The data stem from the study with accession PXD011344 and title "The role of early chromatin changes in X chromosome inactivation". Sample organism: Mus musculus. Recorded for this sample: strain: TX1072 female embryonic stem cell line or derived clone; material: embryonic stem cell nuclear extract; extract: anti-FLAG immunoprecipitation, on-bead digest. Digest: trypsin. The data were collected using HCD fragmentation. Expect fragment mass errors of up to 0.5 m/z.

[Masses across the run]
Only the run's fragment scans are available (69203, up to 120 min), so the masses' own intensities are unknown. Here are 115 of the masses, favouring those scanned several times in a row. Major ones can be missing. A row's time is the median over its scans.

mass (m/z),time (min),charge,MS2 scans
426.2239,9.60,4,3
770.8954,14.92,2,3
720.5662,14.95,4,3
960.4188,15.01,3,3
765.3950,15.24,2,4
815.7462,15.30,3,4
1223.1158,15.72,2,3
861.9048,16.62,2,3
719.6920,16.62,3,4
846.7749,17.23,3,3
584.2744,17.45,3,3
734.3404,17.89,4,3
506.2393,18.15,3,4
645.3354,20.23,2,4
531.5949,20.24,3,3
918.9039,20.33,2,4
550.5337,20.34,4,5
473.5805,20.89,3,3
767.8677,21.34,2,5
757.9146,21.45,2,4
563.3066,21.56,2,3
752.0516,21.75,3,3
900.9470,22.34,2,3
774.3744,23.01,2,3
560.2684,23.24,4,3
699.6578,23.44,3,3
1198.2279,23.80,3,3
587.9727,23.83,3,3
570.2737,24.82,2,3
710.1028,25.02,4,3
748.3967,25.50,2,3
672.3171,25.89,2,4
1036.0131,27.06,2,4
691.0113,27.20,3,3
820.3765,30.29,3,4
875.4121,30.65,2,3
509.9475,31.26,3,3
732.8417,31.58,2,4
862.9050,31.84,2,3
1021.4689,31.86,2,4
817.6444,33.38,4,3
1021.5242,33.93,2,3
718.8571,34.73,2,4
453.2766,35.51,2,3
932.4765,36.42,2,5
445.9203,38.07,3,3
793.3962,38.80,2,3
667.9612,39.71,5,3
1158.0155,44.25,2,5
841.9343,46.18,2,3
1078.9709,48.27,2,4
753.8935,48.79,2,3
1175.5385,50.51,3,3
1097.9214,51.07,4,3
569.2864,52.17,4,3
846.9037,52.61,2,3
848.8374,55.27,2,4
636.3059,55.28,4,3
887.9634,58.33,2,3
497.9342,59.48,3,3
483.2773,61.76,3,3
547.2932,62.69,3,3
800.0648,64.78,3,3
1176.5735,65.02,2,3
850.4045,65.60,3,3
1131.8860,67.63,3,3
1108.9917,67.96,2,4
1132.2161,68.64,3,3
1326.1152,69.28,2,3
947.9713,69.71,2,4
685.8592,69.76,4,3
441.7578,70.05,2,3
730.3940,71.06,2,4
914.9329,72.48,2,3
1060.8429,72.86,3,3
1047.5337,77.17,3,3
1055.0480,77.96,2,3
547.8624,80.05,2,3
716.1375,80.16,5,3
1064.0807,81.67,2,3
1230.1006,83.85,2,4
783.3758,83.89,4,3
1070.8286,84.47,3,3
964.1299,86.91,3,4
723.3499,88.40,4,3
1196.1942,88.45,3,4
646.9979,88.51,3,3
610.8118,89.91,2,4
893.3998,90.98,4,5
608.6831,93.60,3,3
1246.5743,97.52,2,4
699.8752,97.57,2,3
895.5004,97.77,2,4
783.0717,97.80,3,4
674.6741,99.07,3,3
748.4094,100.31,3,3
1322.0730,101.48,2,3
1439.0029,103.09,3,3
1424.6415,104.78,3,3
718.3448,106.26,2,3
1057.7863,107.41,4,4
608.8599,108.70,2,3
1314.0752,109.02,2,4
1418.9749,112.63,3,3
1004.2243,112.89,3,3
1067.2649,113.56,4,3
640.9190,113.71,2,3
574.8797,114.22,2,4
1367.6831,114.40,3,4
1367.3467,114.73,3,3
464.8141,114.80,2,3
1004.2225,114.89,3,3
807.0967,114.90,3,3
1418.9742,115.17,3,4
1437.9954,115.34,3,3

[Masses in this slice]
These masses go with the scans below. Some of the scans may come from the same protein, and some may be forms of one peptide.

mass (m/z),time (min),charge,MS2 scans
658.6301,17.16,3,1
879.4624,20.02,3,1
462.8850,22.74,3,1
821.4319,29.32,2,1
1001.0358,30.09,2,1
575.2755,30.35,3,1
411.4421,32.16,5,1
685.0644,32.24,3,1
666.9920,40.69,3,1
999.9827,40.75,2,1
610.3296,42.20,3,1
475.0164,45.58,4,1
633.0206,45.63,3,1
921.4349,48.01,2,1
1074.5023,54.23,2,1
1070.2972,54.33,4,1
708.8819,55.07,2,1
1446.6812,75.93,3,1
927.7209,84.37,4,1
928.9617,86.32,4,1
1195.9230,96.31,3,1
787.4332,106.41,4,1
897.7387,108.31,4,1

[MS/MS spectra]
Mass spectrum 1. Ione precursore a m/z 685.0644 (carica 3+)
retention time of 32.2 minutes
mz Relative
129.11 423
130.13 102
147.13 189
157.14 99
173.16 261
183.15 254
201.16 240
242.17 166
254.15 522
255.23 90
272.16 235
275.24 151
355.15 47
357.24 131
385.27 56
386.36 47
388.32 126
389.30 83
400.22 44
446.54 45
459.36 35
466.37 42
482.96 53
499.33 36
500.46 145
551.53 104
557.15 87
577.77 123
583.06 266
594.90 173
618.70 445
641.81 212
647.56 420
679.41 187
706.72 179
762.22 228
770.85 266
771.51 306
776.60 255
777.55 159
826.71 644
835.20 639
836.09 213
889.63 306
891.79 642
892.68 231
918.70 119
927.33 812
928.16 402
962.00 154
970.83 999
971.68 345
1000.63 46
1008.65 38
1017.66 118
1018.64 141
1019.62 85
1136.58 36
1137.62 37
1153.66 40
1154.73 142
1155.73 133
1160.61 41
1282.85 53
Suggested sequence: LSALQEEKHQLFLQLKK - 99%
Fragment annotation:
m/z 970.83: y16(2+)
m/z 927.33: y15(2+)
m/z 891.79: y14(2+)
m/z 835.20: y13(2+)
m/z 254.15: b3-18
m/z 618.70: y15(3+)
m/z 129.11: y1-18
m/z 647.56: y16(3+)
m/z 889.63: y7
m/z 770.85: y12(2+)
m/z 583.06: b10(2+)
m/z 173.16: a2
m/z 776.60: y6
m/z 183.15: b2-18
m/z 201.16: b2
m/z 272.16: b3
m/z 762.22: y12-18(2+)
m/z 147.13: y1
m/z 679.41: precursor-18(3+)
m/z 706.72: y11(2+)
m/z 594.90: y14(3+)
m/z 777.55: y6 iso1
m/z 275.24: y2
m/z 1154.73: y9
m/z 357.24: a4
m/z 388.32: y3
m/z 577.77: y9(2+)
m/z 1017.66: y8
m/z 557.15: y13(3+)
m/z 385.27: b4
m/z 1282.85: y10
m/z 1000.63: y8-17
m/z 1137.62: y9-17
m/z 499.33: y4-17

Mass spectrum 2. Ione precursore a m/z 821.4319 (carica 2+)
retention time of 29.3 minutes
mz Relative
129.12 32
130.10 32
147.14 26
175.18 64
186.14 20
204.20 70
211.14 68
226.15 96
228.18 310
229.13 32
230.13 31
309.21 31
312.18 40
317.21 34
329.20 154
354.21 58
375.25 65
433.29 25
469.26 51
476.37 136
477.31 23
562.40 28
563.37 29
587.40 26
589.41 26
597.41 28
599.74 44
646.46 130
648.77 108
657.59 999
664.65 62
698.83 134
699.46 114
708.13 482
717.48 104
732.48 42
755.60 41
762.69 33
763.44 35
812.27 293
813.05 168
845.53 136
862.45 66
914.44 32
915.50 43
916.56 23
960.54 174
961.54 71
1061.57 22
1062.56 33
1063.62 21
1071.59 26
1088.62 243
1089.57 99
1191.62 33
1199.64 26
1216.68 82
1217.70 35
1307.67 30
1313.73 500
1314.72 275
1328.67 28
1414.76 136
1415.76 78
Suggested sequence: VQTPQQDQAGITSIR - 99%
Fragment annotation:
m/z 657.59: y12(2+)
m/z 1313.73: y12
m/z 708.13: y13(2+)
m/z 228.18: b2
m/z 812.27: precursor-18(2+)
m/z 1314.72: y12 iso1
m/z 1088.62: y10
m/z 960.54: y9
m/z 329.20: b3
m/z 845.53: y8
m/z 1414.76: y13
m/z 476.37: y4
m/z 698.83: y13-18(2+)
m/z 646.46: y6
m/z 699.46: y7-18
m/z 717.48: y7
m/z 1089.57: y10 iso1
m/z 1216.68: y11
m/z 1415.76: y13 iso1
m/z 961.54: y9 iso1
m/z 211.14: b2-17
m/z 375.25: y3
m/z 175.18: y1
m/z 312.18: b3-17
m/z 1217.70: y11 iso1
m/z 589.41: y5
m/z 1199.64: y11-17
m/z 1071.59: y10-17
m/z 477.31: y4 iso1

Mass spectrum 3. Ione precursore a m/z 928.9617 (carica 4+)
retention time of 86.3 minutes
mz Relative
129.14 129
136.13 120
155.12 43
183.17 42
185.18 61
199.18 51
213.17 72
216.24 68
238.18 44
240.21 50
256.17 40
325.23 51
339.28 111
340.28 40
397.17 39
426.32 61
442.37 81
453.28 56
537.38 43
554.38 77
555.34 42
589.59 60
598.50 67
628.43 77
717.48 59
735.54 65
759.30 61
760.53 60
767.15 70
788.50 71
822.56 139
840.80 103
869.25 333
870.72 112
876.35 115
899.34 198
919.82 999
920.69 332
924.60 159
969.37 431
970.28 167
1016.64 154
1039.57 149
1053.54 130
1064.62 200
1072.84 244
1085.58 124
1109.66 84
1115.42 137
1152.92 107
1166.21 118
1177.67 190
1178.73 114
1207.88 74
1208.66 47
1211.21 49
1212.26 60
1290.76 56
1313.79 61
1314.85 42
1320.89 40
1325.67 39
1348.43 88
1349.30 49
Suggested sequence: KSPLQYADICPDPSASCVTGFNQILLESHRPVQV - 90%
Fragment annotation:
m/z 919.82: y16(2+)
m/z 969.37: y17(2+)
m/z 869.25: y15(2+)
m/z 1064.62: y9
m/z 1177.67: y10
m/z 924.60: precursor-18(4+)
m/z 1016.64: b9
m/z 1039.57: b29(3+)
m/z 822.56: y7
m/z 136.13: imm. Y
m/z 1178.73: y10 iso1
m/z 840.80: y14(2+)
m/z 442.37: y4
m/z 554.38: b5
m/z 788.50: b7
m/z 767.15: y13(2+)
m/z 216.24: b2
m/z 598.50: y5
m/z 735.54: y6
m/z 1313.79: b12-18
m/z 426.32: b4
m/z 589.59: y10(2+)
m/z 1212.26: b23(2+)
m/z 1290.76: y11
m/z 199.18: b2-17
m/z 537.38: b5-17
m/z 1314.85: b12-18 iso1

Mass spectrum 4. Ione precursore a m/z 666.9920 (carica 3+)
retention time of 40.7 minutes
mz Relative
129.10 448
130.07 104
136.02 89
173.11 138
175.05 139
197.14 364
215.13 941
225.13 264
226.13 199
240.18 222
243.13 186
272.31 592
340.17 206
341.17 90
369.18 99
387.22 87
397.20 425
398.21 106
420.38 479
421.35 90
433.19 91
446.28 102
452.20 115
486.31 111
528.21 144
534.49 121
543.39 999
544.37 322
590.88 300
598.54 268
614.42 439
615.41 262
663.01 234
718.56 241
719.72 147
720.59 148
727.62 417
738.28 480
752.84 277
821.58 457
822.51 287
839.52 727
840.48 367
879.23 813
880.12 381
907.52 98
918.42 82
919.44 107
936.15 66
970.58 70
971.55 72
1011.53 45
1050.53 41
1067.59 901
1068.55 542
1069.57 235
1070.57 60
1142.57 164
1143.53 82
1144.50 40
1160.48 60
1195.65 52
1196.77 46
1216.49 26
Suggested sequence: ELDGMEEKPMPQAPGTLR - 99%
Fragment annotation:
m/z 543.39: y5
m/z 215.13: a2
m/z 1067.59: y10
m/z 879.23: y16(2+)
m/z 839.52: y8
m/z 272.31: y5(2+)
m/z 1068.55: y10 iso1
m/z 420.38: y8(2+)
m/z 821.58: y15(2+)
m/z 614.42: y6
m/z 397.20: b4-18
m/z 727.62: y13(2+)
m/z 840.48: y8 iso1
m/z 544.37: y5 iso1
m/z 598.54: y11(2+)
m/z 225.13: b2-18
m/z 718.56: y13-18(2+)
m/z 663.01: y12(2+)
m/z 340.17: b3-18
m/z 243.13: b2
m/z 1142.57: b10-18
m/z 528.21: b5-18
m/z 175.05: y1
m/z 534.49: y10(2+)
m/z 398.21: b4-18 iso1
m/z 446.28: y4
m/z 387.22: a4
m/z 1143.53: b10-18 iso1
m/z 970.58: y9
m/z 1160.48: b10
m/z 1195.65: y11
m/z 1196.77: y11 iso1
m/z 1011.53: b9-18
m/z 1050.53: y10-17

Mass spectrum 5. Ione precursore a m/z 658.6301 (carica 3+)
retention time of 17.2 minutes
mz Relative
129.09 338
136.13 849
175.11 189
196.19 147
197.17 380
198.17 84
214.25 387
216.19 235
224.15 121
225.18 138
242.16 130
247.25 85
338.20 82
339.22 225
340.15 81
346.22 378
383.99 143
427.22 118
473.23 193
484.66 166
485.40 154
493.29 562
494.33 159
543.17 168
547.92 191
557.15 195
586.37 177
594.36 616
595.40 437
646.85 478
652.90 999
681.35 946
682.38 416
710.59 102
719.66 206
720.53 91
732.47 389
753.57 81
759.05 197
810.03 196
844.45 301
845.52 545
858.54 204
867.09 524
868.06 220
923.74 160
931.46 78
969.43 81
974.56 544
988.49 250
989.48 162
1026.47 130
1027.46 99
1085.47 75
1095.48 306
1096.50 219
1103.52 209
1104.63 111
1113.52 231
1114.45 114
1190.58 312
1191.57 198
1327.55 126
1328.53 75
Suggested sequence: no peptide assigned

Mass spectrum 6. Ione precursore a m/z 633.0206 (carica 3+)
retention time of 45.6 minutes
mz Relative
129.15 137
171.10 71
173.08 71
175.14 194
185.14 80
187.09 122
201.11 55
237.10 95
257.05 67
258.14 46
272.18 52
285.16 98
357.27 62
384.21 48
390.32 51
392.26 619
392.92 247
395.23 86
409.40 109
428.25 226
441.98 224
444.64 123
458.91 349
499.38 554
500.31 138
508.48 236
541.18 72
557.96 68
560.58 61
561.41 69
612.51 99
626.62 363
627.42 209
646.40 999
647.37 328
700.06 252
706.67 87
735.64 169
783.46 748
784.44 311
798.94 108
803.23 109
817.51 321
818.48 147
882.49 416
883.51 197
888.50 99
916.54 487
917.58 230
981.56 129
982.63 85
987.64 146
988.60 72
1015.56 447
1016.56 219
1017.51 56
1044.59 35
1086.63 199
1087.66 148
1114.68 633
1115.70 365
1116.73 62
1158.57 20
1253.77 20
Suggested sequence: LSREPSFVVVHFAGPVR - 99%
Fragment annotation:
m/z 646.40: y6
m/z 783.46: y7
m/z 1114.68: b10
m/z 392.26: y7(2+)
m/z 499.38: y5
m/z 916.54: b8
m/z 1015.56: b9
m/z 882.49: y8
m/z 1115.70: b10 iso1
m/z 626.62: b11(2+)
m/z 458.91: b8(2+)
m/z 647.37: y6 iso1
m/z 817.51: b7
m/z 784.44: y7 iso1
m/z 700.06: b12(2+)
m/z 508.48: b9(2+)
m/z 917.58: b8 iso1
m/z 428.25: y4
m/z 441.98: y8(2+)
m/z 1016.56: b9 iso1
m/z 883.51: y8 iso1
m/z 175.14: y1
m/z 735.64: b13(2+)
m/z 818.48: b7 iso1
m/z 500.31: y5 iso1
m/z 981.56: y9
m/z 409.40: b7(2+)
m/z 706.67: y13(2+)
m/z 982.63: y9 iso1
m/z 541.18: y10(2+)
m/z 173.08: a2
m/z 557.96: b10(2+)
m/z 357.27: b3
m/z 201.11: b2

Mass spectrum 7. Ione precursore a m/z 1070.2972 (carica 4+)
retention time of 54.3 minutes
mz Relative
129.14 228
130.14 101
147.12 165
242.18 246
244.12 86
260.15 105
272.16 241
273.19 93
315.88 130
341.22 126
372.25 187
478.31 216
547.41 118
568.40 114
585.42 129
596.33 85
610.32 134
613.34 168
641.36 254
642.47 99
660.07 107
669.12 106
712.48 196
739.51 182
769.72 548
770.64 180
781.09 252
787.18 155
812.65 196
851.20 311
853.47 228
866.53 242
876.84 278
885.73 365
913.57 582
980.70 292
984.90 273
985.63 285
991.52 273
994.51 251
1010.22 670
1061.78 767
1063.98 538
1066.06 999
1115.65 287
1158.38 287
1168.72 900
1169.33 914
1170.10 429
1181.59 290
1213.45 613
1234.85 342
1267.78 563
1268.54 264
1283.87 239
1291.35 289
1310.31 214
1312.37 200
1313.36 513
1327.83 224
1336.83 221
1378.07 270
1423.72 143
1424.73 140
Suggested sequence: IQVHYYEDGNVQLVSHKDVQDSVTVSNEVQTTKEFIK as its M+1 isotope - 80%
Fragment annotation:
m/z 1267.78: y33(3+)
m/z 1063.98: b18(2+)
m/z 1313.36: y34(3+)
m/z 885.73: b23(3+)
m/z 1234.85: b21(2+)
m/z 1291.35: b34(3+)
m/z 1115.65: y30(3+)
m/z 1378.07: b24(2+) or b36(3+)
m/z 641.36: b5
m/z 994.51: y8
m/z 242.18: b2
m/z 866.53: y7
m/z 129.14: y1-18
m/z 1327.83: b23(2+)
m/z 1336.83: y11
m/z 478.31: b4
m/z 1310.31: y23(2+)
m/z 812.65: y14(2+)
m/z 613.34: a5
m/z 147.12: y1
m/z 1423.72: y12
m/z 1424.73: y12 iso1
m/z 610.32: b10(2+)
m/z 341.22: b3
m/z 547.41: y9(2+)
m/z 660.07: b11(2+)
m/z 669.12: y11(2+)
m/z 260.15: y2
m/z 642.47: b5 iso1

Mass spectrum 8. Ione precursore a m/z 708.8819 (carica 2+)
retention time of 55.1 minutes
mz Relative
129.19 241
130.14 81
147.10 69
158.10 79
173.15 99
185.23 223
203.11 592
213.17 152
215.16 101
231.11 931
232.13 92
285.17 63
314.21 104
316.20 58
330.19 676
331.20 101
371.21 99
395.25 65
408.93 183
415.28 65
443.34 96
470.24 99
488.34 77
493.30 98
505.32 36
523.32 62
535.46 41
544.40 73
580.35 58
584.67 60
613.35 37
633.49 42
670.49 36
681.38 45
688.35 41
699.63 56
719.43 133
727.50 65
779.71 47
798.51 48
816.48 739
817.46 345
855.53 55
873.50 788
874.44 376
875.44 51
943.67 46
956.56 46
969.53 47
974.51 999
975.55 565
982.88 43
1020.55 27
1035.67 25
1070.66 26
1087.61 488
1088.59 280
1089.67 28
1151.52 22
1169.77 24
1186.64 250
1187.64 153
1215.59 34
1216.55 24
Suggested sequence: MVVITGPPEAQFK - 99%
Fragment annotation:
m/z 974.51: y9
m/z 231.11: b2
m/z 873.50: y8
m/z 816.48: y7
m/z 330.19: b3
m/z 203.11: a2
m/z 975.55: y9 iso1
m/z 1087.61: y10
m/z 874.44: y8 iso1
m/z 817.46: y7 iso1
m/z 1088.59: y10 iso1
m/z 1186.64: y11
m/z 129.19: y1-18
m/z 408.93: y7(2+)
m/z 1187.64: y11 iso1
m/z 213.17: b2-18
m/z 719.43: y6
m/z 493.30: y4
m/z 443.34: b4
m/z 147.10: y1
m/z 415.28: a4
m/z 855.53: y8-18
m/z 798.51: y7-18
m/z 956.56: y9-18
m/z 681.38: b7-17
m/z 670.49: a7
m/z 1070.66: y10-17

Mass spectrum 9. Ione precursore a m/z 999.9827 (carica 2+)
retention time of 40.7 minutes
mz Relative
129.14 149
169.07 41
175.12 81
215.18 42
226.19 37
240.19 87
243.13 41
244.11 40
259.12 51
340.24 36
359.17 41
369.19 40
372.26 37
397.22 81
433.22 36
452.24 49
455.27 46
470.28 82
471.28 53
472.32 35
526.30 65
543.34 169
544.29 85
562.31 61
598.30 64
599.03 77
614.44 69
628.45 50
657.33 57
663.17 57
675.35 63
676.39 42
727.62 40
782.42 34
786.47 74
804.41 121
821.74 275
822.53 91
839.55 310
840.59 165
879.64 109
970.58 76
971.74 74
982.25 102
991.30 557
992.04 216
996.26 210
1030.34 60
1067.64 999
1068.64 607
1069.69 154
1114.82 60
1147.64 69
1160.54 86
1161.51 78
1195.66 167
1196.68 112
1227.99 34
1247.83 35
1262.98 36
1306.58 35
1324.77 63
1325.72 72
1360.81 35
The same neutral mass as scan 4, in a different charge state and at about the same time. The peaks in common include that scan's y6, y8, y9, y10, y11, y11(2+), y13(2+) and y15(2+).
Suggested sequence: ELDGMEEKPMPQAPGTLR - 99%
Fragment annotation:
m/z 1067.64: y10
m/z 1068.64: y10 iso1
m/z 991.30: precursor-18(2+)
m/z 839.55: y8
m/z 821.74: y15(2+)
m/z 543.34: y5
m/z 1195.66: y11
m/z 840.59: y8 iso1
m/z 804.41: b7
m/z 1196.68: y11 iso1
m/z 1160.54: b10
m/z 175.12: y1
m/z 397.22: b4-18
m/z 1161.51: b10 iso1
m/z 970.58: y9
m/z 786.47: b7-18
m/z 614.44: y6
m/z 526.30: y5-17
m/z 598.30: y11(2+)
m/z 1324.77: y12
m/z 675.35: b6
m/z 657.33: b6-18
m/z 215.18: a2
m/z 243.13: b2
m/z 727.62: y13(2+)
m/z 372.26: y3-17
m/z 226.19: b2-17
m/z 340.24: b3-18

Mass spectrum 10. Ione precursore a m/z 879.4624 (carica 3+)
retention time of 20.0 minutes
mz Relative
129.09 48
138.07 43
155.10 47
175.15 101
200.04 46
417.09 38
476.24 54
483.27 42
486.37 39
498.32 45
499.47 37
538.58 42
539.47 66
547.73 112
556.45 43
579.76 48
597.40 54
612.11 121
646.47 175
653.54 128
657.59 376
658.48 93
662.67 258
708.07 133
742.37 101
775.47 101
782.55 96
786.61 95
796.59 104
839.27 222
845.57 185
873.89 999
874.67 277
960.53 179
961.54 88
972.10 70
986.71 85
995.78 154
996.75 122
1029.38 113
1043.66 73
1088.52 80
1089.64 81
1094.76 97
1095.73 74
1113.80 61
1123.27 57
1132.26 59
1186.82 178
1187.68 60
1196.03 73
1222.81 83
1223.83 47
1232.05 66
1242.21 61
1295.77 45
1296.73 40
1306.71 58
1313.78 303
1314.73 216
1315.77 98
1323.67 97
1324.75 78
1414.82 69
Relative to scan 2, this peptide measures about 994.52 Da heavier. Shared peaks include scan 2's y4, y6, y8, y10, y12, y12(2+), y13 and y13(2+). Shifted by that mass: scan 2's b2 to 1222.81 (b11 here), b3 to 1323.67 (b12 here).
Suggested sequence: LPSDRPSNKVQTPQQDQAGITSIR - 90%
Fragment annotation:
m/z 873.89: precursor-18(3+)
m/z 657.59: y12(2+)
m/z 1313.78: y12
m/z 662.67: b12(2+)
m/z 839.27: b15(2+)
m/z 1314.73: y12 iso1
m/z 845.57: y8
m/z 960.53: y9 or b17(2+)
m/z 646.47: y6
m/z 995.78: b9 or b18(2+)
m/z 708.07: y13(2+)
m/z 653.54: b12-18(2+)
m/z 612.11: b11(2+)
m/z 547.73: b10(2+)
m/z 742.37: y20(3+)
m/z 175.15: y1
m/z 1323.67: b12
m/z 1094.76: b10
m/z 1222.81: b11
m/z 1088.52: y10
m/z 1324.75: b12 iso1
m/z 1095.73: b10 iso1
m/z 1414.82: y13
m/z 1232.05: b23(2+)
m/z 1306.71: b12-17
m/z 476.24: y4
m/z 1223.83: b11 iso1
m/z 498.32: b9(2+)

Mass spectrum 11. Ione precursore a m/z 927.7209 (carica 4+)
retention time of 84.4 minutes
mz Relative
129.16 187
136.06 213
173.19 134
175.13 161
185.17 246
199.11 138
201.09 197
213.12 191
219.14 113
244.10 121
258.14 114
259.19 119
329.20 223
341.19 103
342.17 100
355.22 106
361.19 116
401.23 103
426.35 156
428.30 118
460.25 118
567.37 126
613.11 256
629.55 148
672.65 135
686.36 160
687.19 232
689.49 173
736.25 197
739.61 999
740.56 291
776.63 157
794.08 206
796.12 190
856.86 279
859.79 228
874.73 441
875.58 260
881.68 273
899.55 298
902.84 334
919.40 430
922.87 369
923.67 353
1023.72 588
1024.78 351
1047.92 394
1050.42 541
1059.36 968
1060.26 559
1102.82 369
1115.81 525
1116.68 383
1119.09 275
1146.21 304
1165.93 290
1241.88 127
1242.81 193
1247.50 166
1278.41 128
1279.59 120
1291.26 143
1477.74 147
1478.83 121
Suggested sequence: VLAGLLHLGNVHFVDSEDEALPCQVMDDTKVSVR as its M+1 isotope - 98%
Fragment annotation:
m/z 739.61: y13(2+)
m/z 1059.36: b20(2+)
m/z 1023.72: b19(2+)
m/z 1050.42: y9
m/z 1115.81: b21(2+)
m/z 919.40: y8
m/z 1047.92: y28(3+)
m/z 922.87: precursor-18(4+)
m/z 1119.09: y20(2+)
m/z 613.11: b12(2+)
m/z 185.17: a2
m/z 736.25: b14(2+)
m/z 213.12: b2
m/z 796.12: y14(2+)
m/z 689.49: y6
m/z 175.13: y1
m/z 686.36: b7-18 or b13(2+)
m/z 776.63: b22(3+)
m/z 1477.74: y13
m/z 1241.88: y22(2+)
m/z 567.37: b6
m/z 1478.83: y13 iso1
m/z 460.25: y4
m/z 361.19: y3
m/z 341.19: b4

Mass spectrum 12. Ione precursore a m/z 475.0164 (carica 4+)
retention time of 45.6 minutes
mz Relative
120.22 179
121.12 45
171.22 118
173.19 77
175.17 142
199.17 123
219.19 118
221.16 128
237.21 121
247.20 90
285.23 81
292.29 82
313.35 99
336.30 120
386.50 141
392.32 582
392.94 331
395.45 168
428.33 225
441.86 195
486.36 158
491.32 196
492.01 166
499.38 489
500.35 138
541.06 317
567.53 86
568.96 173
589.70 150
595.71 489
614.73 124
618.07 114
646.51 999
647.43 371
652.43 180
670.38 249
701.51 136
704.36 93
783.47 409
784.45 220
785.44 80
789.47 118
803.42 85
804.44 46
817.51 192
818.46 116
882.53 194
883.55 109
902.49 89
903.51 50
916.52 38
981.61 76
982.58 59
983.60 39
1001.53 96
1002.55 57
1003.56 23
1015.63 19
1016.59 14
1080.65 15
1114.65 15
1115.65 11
The same neutral mass as scan 6, at another charge and at about the same time. Recurring here: that scan's y5, y6, y7, y7(2+), y8, y8(2+), y9 and y10(2+).
Suggested sequence: LSREPSFVVVHFAGPVR - 99%
Fragment annotation:
m/z 646.51: y6
m/z 392.32: y7(2+)
m/z 595.71: y16(3+)
m/z 499.38: y5
m/z 783.47: y7
m/z 647.43: y6 iso1
m/z 541.06: y10(2+)
m/z 670.38: b6
m/z 428.33: y4
m/z 784.45: y7 iso1
m/z 491.32: y9(2+)
m/z 441.86: y8(2+)
m/z 882.53: y8
m/z 817.51: b7
m/z 652.43: b6-18
m/z 120.22: imm. F
m/z 486.36: b4
m/z 175.17: y1
m/z 500.35: y5 iso1
m/z 614.73: y11(2+)
m/z 789.47: a7
m/z 818.46: b7 iso1
m/z 883.55: y8 iso1
m/z 292.29: b5(2+)
m/z 173.19: a2
m/z 981.61: y9
m/z 982.58: y9 iso1
m/z 916.52: b8
m/z 1015.63: b9
m/z 1114.65: b10
m/z 1080.65: y10
m/z 1016.59: b9 iso1
m/z 1115.65: b10 iso1

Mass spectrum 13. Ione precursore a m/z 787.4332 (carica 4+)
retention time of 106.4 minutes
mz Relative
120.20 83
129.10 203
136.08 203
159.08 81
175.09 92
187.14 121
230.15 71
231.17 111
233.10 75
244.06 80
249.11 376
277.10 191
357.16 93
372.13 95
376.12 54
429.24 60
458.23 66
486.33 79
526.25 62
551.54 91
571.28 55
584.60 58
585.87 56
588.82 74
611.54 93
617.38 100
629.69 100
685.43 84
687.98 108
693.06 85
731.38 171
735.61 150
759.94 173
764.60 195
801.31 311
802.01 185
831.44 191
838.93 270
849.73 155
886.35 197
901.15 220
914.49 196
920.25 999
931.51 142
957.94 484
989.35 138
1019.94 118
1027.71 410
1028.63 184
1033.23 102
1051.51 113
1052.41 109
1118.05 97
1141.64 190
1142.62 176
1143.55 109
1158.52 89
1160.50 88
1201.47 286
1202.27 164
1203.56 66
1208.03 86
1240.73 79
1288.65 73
Suggested sequence: EFLGGEIPLHQLDDLTKVNPVTLETVLR - 99%
Fragment annotation:
m/z 920.25: y25(3+)
m/z 957.94: y26(3+)
m/z 1027.71: y9 or y18(2+)
m/z 249.11: a2
m/z 801.31: y21(3+)
m/z 1201.47: y21(2+)
m/z 901.15: y24(3+)
m/z 277.10: b2
m/z 831.44: y7
m/z 1141.64: y10
m/z 731.38: y19(3+)
m/z 849.73: y15(2+)
m/z 735.61: y13(2+)
m/z 1051.51: b19-18(2+)
m/z 617.38: y5
m/z 372.13: b3-18
m/z 611.54: b11(2+)
m/z 175.09: y1
m/z 1158.52: b21(2+)
m/z 120.20: imm. F
m/z 486.33: b5-18
m/z 1240.73: y11
m/z 1203.56: b11-18
m/z 429.24: b4-18
m/z 571.28: y10(2+)

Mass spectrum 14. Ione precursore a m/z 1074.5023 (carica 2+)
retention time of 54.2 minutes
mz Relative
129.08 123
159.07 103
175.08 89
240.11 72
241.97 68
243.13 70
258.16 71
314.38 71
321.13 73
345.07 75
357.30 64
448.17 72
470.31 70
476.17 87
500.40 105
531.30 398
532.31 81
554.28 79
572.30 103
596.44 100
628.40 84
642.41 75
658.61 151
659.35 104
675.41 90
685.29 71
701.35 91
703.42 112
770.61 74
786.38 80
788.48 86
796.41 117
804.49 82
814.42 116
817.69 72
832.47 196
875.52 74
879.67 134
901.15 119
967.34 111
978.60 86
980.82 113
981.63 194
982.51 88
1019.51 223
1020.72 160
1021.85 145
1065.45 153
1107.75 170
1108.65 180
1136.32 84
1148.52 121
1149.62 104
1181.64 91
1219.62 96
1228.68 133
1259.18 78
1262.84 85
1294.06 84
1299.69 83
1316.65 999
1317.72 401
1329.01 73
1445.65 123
Suggested sequence: MSSGLGGLEPAEGSSEQPLCAK - 99%
Fragment annotation:
m/z 1316.65: y13
m/z 1317.72: y13 iso1
m/z 531.30: y5
m/z 1019.51: y10
m/z 832.47: b9
m/z 1065.45: precursor-18(2+)
m/z 129.08: y1-18
m/z 1445.65: y14
m/z 1148.52: y11
m/z 814.42: b9-18
m/z 703.42: b8
m/z 659.35: y6
m/z 1149.62: y11 iso1
m/z 572.30: b7-18
m/z 1219.62: y12
m/z 675.41: a8
m/z 476.17: b5
m/z 788.48: y7
m/z 1299.69: y13-17
m/z 804.49: a9
m/z 532.31: y5 iso1
m/z 345.07: b4-18
m/z 642.41: y6-17
m/z 875.52: y8
m/z 321.13: y3
m/z 448.17: a5
m/z 685.29: b8-18

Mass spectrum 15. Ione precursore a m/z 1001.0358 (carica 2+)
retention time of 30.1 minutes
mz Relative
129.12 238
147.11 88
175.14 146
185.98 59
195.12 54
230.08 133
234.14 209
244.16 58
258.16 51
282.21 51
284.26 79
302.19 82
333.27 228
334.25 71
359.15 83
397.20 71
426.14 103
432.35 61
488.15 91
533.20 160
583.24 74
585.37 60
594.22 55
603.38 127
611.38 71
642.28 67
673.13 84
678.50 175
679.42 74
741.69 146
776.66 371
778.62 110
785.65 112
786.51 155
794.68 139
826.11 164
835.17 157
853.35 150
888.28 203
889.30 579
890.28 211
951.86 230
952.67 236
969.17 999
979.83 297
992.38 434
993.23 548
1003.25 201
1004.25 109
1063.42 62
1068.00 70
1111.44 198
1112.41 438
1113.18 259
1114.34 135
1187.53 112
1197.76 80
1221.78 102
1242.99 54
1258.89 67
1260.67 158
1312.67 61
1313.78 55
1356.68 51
Suggested sequence: TQEELSGQSRAPALTVVSK - 99%
Fragment annotation:
m/z 992.38: precursor-18(2+)
m/z 129.12: y1-18
m/z 333.27: y3
m/z 234.14: y2
m/z 678.50: b13(2+)
m/z 533.20: y5
m/z 835.17: b16(2+)
m/z 230.08: b2
m/z 785.65: b15(2+)
m/z 1187.53: b11
m/z 488.15: b4
m/z 147.11: y1
m/z 359.15: b3
m/z 583.24: b5-18
m/z 432.35: y4

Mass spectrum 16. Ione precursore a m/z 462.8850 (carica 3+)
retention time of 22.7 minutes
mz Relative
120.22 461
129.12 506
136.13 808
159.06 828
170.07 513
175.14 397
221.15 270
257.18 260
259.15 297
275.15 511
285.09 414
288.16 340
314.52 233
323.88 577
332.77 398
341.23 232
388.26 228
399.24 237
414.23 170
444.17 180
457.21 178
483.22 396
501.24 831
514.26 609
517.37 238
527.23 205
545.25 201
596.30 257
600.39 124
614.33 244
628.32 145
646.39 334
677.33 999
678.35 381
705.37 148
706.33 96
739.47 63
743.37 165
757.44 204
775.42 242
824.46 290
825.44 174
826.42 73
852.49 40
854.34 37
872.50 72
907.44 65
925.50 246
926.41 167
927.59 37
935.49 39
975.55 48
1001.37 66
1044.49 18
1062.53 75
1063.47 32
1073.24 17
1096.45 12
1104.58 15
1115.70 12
Suggested sequence: QEEQPYPWGPR - 55%
Fragment annotation:
m/z 501.24: y8(2+)
m/z 159.06: imm. W
m/z 136.13: imm. Y
m/z 175.14: y1
m/z 775.42: y6 or b6
m/z 388.26: y6(2+) or b6(2+)
m/z 457.21: precursor-18(3+)
m/z 854.34: b7-18
m/z 1115.70: b9

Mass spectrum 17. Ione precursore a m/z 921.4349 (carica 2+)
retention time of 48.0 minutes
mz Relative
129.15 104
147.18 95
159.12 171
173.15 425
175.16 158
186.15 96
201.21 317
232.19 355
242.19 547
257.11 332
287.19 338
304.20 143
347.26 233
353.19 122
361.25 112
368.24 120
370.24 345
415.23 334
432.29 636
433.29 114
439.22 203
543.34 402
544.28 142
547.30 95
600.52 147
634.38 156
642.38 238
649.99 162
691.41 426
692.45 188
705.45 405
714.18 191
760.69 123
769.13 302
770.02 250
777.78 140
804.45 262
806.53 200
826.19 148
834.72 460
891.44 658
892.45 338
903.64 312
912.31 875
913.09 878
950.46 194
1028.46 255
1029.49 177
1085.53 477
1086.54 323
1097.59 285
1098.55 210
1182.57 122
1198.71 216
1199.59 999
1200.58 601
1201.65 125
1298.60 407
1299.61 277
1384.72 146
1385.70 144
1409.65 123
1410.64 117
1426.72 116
Suggested sequence: [+43.0058]-MLQQVNGHSLGSDAEGR - 85%
Fragment annotation:
m/z 1199.59: y12
m/z 912.31: precursor-18(2+)
m/z 891.44: y9
m/z 432.29: y4
m/z 1200.58: y12 iso1
m/z 1085.53: y11
m/z 834.72: y16(2+) or b16(2+)
m/z 691.41: y7
m/z 1298.60: y13
m/z 543.34: y11(2+)
m/z 232.19: y2
m/z 892.45: y9 iso1
m/z 415.23: y4-17
m/z 1086.54: y11 iso1
m/z 1299.61: y13 iso1
m/z 804.45: y8
m/z 1028.46: y10
m/z 714.18: y14(2+)
m/z 692.45: y7 iso1
m/z 1029.49: y10 iso1
m/z 649.99: y13(2+)
m/z 175.16: y1 or b1
m/z 634.38: y6
m/z 600.52: y12(2+)
m/z 544.28: b4
m/z 1409.65: y14-17
m/z 1182.57: y12-17
m/z 1426.72: y14
m/z 433.29: y4 iso1
m/z 361.25: y3
m/z 547.30: y5
m/z 147.18: a1

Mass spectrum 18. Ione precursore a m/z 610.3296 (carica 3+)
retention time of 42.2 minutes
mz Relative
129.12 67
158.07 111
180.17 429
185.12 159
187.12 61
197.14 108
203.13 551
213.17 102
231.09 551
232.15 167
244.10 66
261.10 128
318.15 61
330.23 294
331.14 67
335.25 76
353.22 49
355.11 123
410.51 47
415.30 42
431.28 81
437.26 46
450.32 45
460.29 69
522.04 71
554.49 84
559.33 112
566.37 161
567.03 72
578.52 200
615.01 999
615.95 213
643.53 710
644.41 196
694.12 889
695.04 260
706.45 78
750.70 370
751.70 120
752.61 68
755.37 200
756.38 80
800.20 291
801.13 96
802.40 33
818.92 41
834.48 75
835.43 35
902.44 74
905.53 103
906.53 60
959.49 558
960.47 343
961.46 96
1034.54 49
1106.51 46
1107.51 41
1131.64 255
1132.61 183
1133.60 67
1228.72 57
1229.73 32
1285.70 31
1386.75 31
Relative to scan 8, this peptide measures about 412.22 Da heavier. Recurring here: that scan's b2 and b3. Shifted by that mass, divided by the ion's charge: that scan's y1 to 559.33 (y5 here), y4 to 905.53 (y8 here), y6 to 1131.64 (y10 here), y7 to 1228.72 (y11 here), y7(2+) to 615.01 (y11(2+) here).
Suggested sequence: MVVITGPPEAQFKAQGR - 99%
Fragment annotation:
m/z 615.01: y11(2+)
m/z 694.12: y13(2+)
m/z 643.53: y12(2+)
m/z 203.13: a2
m/z 231.09: b2
m/z 750.70: y14(2+)
m/z 330.23: b3
m/z 800.20: y15(2+)
m/z 1131.64: y10
m/z 1132.61: y10 iso1
m/z 232.15: y2
m/z 566.37: y10(2+)
m/z 559.33: y5
m/z 158.07: y1-17
m/z 905.53: y8
m/z 431.28: y4
m/z 706.45: y6
m/z 834.48: y7
m/z 1228.72: y11
m/z 1034.54: y9
m/z 415.30: a4
m/z 818.92: b16-18(2+)
m/z 835.43: y7 iso1
m/z 1229.73: y11 iso1
m/z 1285.70: y12
m/z 1386.75: y13

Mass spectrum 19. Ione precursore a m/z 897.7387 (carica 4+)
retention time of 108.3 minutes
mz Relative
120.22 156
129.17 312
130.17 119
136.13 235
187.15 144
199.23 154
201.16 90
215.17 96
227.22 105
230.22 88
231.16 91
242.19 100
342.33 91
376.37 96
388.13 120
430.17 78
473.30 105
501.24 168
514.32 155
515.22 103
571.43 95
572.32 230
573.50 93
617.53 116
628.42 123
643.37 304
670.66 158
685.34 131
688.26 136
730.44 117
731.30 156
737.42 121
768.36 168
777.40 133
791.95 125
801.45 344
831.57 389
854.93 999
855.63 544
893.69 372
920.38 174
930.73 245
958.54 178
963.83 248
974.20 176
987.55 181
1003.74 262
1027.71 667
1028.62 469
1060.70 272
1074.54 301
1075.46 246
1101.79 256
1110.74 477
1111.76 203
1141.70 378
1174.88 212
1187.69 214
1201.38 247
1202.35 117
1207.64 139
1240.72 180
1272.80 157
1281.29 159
Against scan 13, this peptide measures about 441.22 Da heavier. Shared peaks include scan 13's y5, y7, y10, y11, y19(3+), y21(2+) and y21(3+).
Suggested sequence: GDLREFLGGEIPLHQLDDLTKVNPVTLETVLR - 99%
Fragment annotation:
m/z 854.93: b23(3+)
m/z 1027.71: y9
m/z 1110.74: b20(2+)
m/z 1028.62: y9 iso1
m/z 831.57: y7
m/z 1141.70: y10
m/z 893.69: precursor-18(4+)
m/z 801.45: y21(3+)
m/z 1074.54: b10
m/z 1003.74: b18(2+)
m/z 1101.79: b20-18(2+) or y29(3+)
m/z 963.83: y17(2+)
m/z 1201.38: y21(2+)
m/z 1075.46: b10 iso1
m/z 930.73: y8
m/z 1187.69: b11
m/z 1174.88: b21(2+)
m/z 1240.72: y11
m/z 1281.29: b23(2+)
m/z 731.30: y19(3+)
m/z 120.22: imm. F
m/z 730.44: y6
m/z 617.53: y5
m/z 473.30: b9(2+)
m/z 571.43: b5 or y10(2+)

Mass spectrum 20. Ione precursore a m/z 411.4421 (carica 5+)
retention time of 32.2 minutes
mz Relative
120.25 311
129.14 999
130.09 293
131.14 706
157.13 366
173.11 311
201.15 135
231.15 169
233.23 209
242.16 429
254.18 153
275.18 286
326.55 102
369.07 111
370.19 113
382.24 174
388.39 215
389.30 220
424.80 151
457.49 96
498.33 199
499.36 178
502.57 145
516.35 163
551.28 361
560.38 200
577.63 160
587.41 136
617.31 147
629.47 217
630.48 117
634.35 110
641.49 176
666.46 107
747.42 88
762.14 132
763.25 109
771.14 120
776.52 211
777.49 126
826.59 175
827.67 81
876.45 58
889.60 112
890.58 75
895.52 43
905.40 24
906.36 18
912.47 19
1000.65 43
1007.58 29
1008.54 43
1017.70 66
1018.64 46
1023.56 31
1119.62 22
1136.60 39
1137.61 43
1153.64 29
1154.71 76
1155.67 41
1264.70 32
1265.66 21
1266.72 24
The same neutral mass as scan 1, in a different charge state and at about the same time. The peaks in common include scan 1's b2, y2, y3, y6, y7, y8, y9 and y12(2+).
Suggested sequence: LSALQEEKHQLFLQLKK - 99%
Fragment annotation:
m/z 129.14: y1-18
m/z 120.25: imm. F
m/z 173.11: a2
m/z 275.18: y2
m/z 629.47: y5
m/z 388.39: y3
m/z 776.52: y6
m/z 498.33: y4-18
m/z 516.35: y4
m/z 254.18: b3-18
m/z 201.15: b2
m/z 762.14: y12-18(2+)
m/z 777.49: y6 iso1
m/z 771.14: y12(2+)
m/z 630.48: y5 iso1
m/z 889.60: y7
m/z 1154.71: y9
m/z 890.58: y7 iso1
m/z 1017.70: y8
m/z 1137.61: y9-17
m/z 1000.65: y8-17
m/z 1155.67: y9 iso1

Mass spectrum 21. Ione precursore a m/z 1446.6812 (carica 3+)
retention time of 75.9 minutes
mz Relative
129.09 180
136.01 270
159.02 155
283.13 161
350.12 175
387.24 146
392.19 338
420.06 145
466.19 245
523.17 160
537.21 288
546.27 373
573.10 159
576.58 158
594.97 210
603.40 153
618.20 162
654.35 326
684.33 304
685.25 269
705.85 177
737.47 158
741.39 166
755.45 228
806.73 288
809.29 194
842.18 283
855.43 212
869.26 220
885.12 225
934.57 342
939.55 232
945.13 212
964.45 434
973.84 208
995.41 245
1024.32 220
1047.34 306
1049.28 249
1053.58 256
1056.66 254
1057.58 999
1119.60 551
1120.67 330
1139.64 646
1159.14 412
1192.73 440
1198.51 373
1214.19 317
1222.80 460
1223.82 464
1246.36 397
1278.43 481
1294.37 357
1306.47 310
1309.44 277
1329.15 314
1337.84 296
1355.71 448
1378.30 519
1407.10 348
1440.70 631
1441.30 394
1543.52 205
Suggested sequence: EGAAHAFAQYNMDQFTPVKIEGYDDQVLITEHGDLGNSR as its M+1 isotope - 80%; EGAAHAFAQYNMDQFTPVKIEGYDDQ[+0.9840]VLITEHGDLGNSR - 5%
Fragment annotation (best match):
m/z 1440.70: precursor-18(3+)
m/z 1278.43: y23(2+)
m/z 546.27: y5
m/z 1198.51: y11
m/z 1329.15: y24(2+)
m/z 1047.34: b28(3+)
m/z 684.33: b7
m/z 537.21: b6
m/z 136.01: imm. Y
m/z 466.19: b5
m/z 755.45: b8
m/z 885.12: y16(2+)
m/z 855.43: y8
m/z 705.85: y13(2+)
m/z 737.47: b8-18
m/z 159.02: a2

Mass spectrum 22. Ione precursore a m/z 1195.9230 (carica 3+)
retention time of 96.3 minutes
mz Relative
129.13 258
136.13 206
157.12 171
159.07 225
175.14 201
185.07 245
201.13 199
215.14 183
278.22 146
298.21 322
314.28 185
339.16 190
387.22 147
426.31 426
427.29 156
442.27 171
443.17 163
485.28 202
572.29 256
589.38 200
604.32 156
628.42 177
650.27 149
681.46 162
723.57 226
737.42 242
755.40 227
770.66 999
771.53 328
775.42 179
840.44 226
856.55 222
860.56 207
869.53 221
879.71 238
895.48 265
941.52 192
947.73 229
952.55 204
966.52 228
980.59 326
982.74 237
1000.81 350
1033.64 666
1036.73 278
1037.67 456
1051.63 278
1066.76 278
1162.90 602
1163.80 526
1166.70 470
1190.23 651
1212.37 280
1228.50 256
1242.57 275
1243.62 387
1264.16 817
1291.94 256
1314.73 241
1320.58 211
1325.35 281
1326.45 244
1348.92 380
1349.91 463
Suggested sequence: SPLQYADICPDPSASCVTGFNQILLESHRPVQ[+0.9840]V - 15%; SPLQYADICPDPSASCVTGFNQILLESHRPVQV as its M+1 isotope - 15%; SPLQYADICPDPSASCVTGFNQILLESHR[+0.9840]PVQV - 10%
Fragment annotation (best match):
m/z 1190.23: precursor-18(3+)
m/z 1349.91: y25(2+)
m/z 426.31: b4
m/z 298.21: b3
m/z 1291.94: y11
m/z 572.29: b5-17
m/z 185.07: b2
m/z 869.53: y15(2+)
m/z 136.13: imm. Y
m/z 952.55: y8
m/z 589.38: b5
m/z 775.42: b7
m/z 157.12: a2
m/z 427.29: b4 iso1

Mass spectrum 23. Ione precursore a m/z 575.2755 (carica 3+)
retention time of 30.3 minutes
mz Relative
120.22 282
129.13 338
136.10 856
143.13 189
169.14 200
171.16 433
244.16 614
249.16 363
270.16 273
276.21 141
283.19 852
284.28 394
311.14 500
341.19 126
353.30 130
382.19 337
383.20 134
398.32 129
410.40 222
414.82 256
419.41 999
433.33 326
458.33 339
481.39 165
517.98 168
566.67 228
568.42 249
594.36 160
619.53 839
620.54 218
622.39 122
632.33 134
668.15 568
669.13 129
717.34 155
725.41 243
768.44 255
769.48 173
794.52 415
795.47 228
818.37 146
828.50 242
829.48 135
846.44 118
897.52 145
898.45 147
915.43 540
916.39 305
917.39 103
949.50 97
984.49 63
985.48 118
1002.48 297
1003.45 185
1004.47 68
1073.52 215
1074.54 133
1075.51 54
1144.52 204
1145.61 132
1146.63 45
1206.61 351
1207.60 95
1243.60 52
Suggested sequence: FYAVVAASPTSCENHK - 99%
Fragment annotation:
m/z 136.10: imm. Y
m/z 283.19: a2
m/z 915.43: y8
m/z 311.14: b2
m/z 458.33: y8(2+)
m/z 129.13: y1-18
m/z 382.19: b3
m/z 916.39: y8 iso1
m/z 1002.48: y9
m/z 1073.52: y10
m/z 1144.52: y11
m/z 1003.45: y9 iso1
m/z 481.39: b4
m/z 717.34: y6
m/z 898.45: y8-17
m/z 818.37: y7
m/z 1074.54: y10 iso1
m/z 1145.61: y11 iso1
m/z 398.32: y3
m/z 622.39: y12(2+)
m/z 985.48: y9-17
m/z 984.49: y9-18
m/z 1243.60: y12

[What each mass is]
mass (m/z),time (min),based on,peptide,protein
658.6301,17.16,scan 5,not assigned,-
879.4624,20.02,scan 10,LPSDRPSNKVQTPQQDQAGITSIR,Myo19
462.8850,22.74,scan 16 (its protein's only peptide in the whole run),QEEQPYPWGPR (uncertain),"Zfp282, if the peptide is right (rests on one peptide)"
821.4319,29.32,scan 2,VQTPQQDQAGITSIR,Myo19
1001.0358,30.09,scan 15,TQEELSGQSRAPALTVVSK,Myo19
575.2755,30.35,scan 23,FYAVVAASPTSCENHK,Myo19
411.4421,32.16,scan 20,LSALQEEKHQLFLQLKK,Gps2
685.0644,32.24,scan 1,LSALQEEKHQLFLQLKK,Gps2
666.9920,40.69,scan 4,ELDGMEEKPMPQAPGTLR,Myo19
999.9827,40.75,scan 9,ELDGMEEKPMPQAPGTLR,Myo19
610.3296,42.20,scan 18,MVVITGPPEAQFKAQGR,Igf2bp1
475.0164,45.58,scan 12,LSREPSFVVVHFAGPVR,Myo19
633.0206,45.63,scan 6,LSREPSFVVVHFAGPVR,Myo19
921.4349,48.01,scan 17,[+43.0058]-MLQQVNGHSLGSDAEGR,Myo19
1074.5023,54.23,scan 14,MSSGLGGLEPAEGSSEQPLCAK,Myo19
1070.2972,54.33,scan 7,IQVHYYEDGNVQLVSHKDVQDSVTVSNEVQTTKEFIK as its M+1 isotope (uncertain),"Capza1, if the peptide is right"
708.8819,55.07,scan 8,MVVITGPPEAQFK,Igf2bp1
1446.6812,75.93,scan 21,EGAAHAFAQYNMDQFTPVKIEGYDDQVLITEHGDLGNSR as its M+1 isotope (modification uncertain),Capza1
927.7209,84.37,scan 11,VLAGLLHLGNVHFVDSEDEALPCQVMDDTKVSVR as its M+1 isotope,Myo19
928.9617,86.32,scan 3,KSPLQYADICPDPSASCVTGFNQILLESHRPVQV,Myo19
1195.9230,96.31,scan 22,SPLQYADICPDPSASCVTGFNQILLESHRPVQ[+0.9840]V (only a guess),"Myo19, if the peptide is right"
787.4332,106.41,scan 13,EFLGGEIPLHQLDDLTKVNPVTLETVLR,Myo19
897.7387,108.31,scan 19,GDLREFLGGEIPLHQLDDLTKVNPVTLETVLR,Myo19

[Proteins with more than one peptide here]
- Scans 2, 3, 4, 6, 9, 10, 11, 12, 13, 14, 15, 17, 19 and 23: 12 peptides of Unconventional myosin-XIX (Myo19, Q5SV80). These scans cover residues 1-17, 22-53, 148-163, 299-332, 521-537, 579-597, 679-700, 831-848, 894-917 and 930-963 of its 963 residues. Scan 22 may belong here too.
- Scans 8 and 18: 2 peptides of Insulin-like growth factor 2 mRNA-binding protein 1 (Igf2bp1, O88477). These scans cover residues 453-469 of its 577 residues.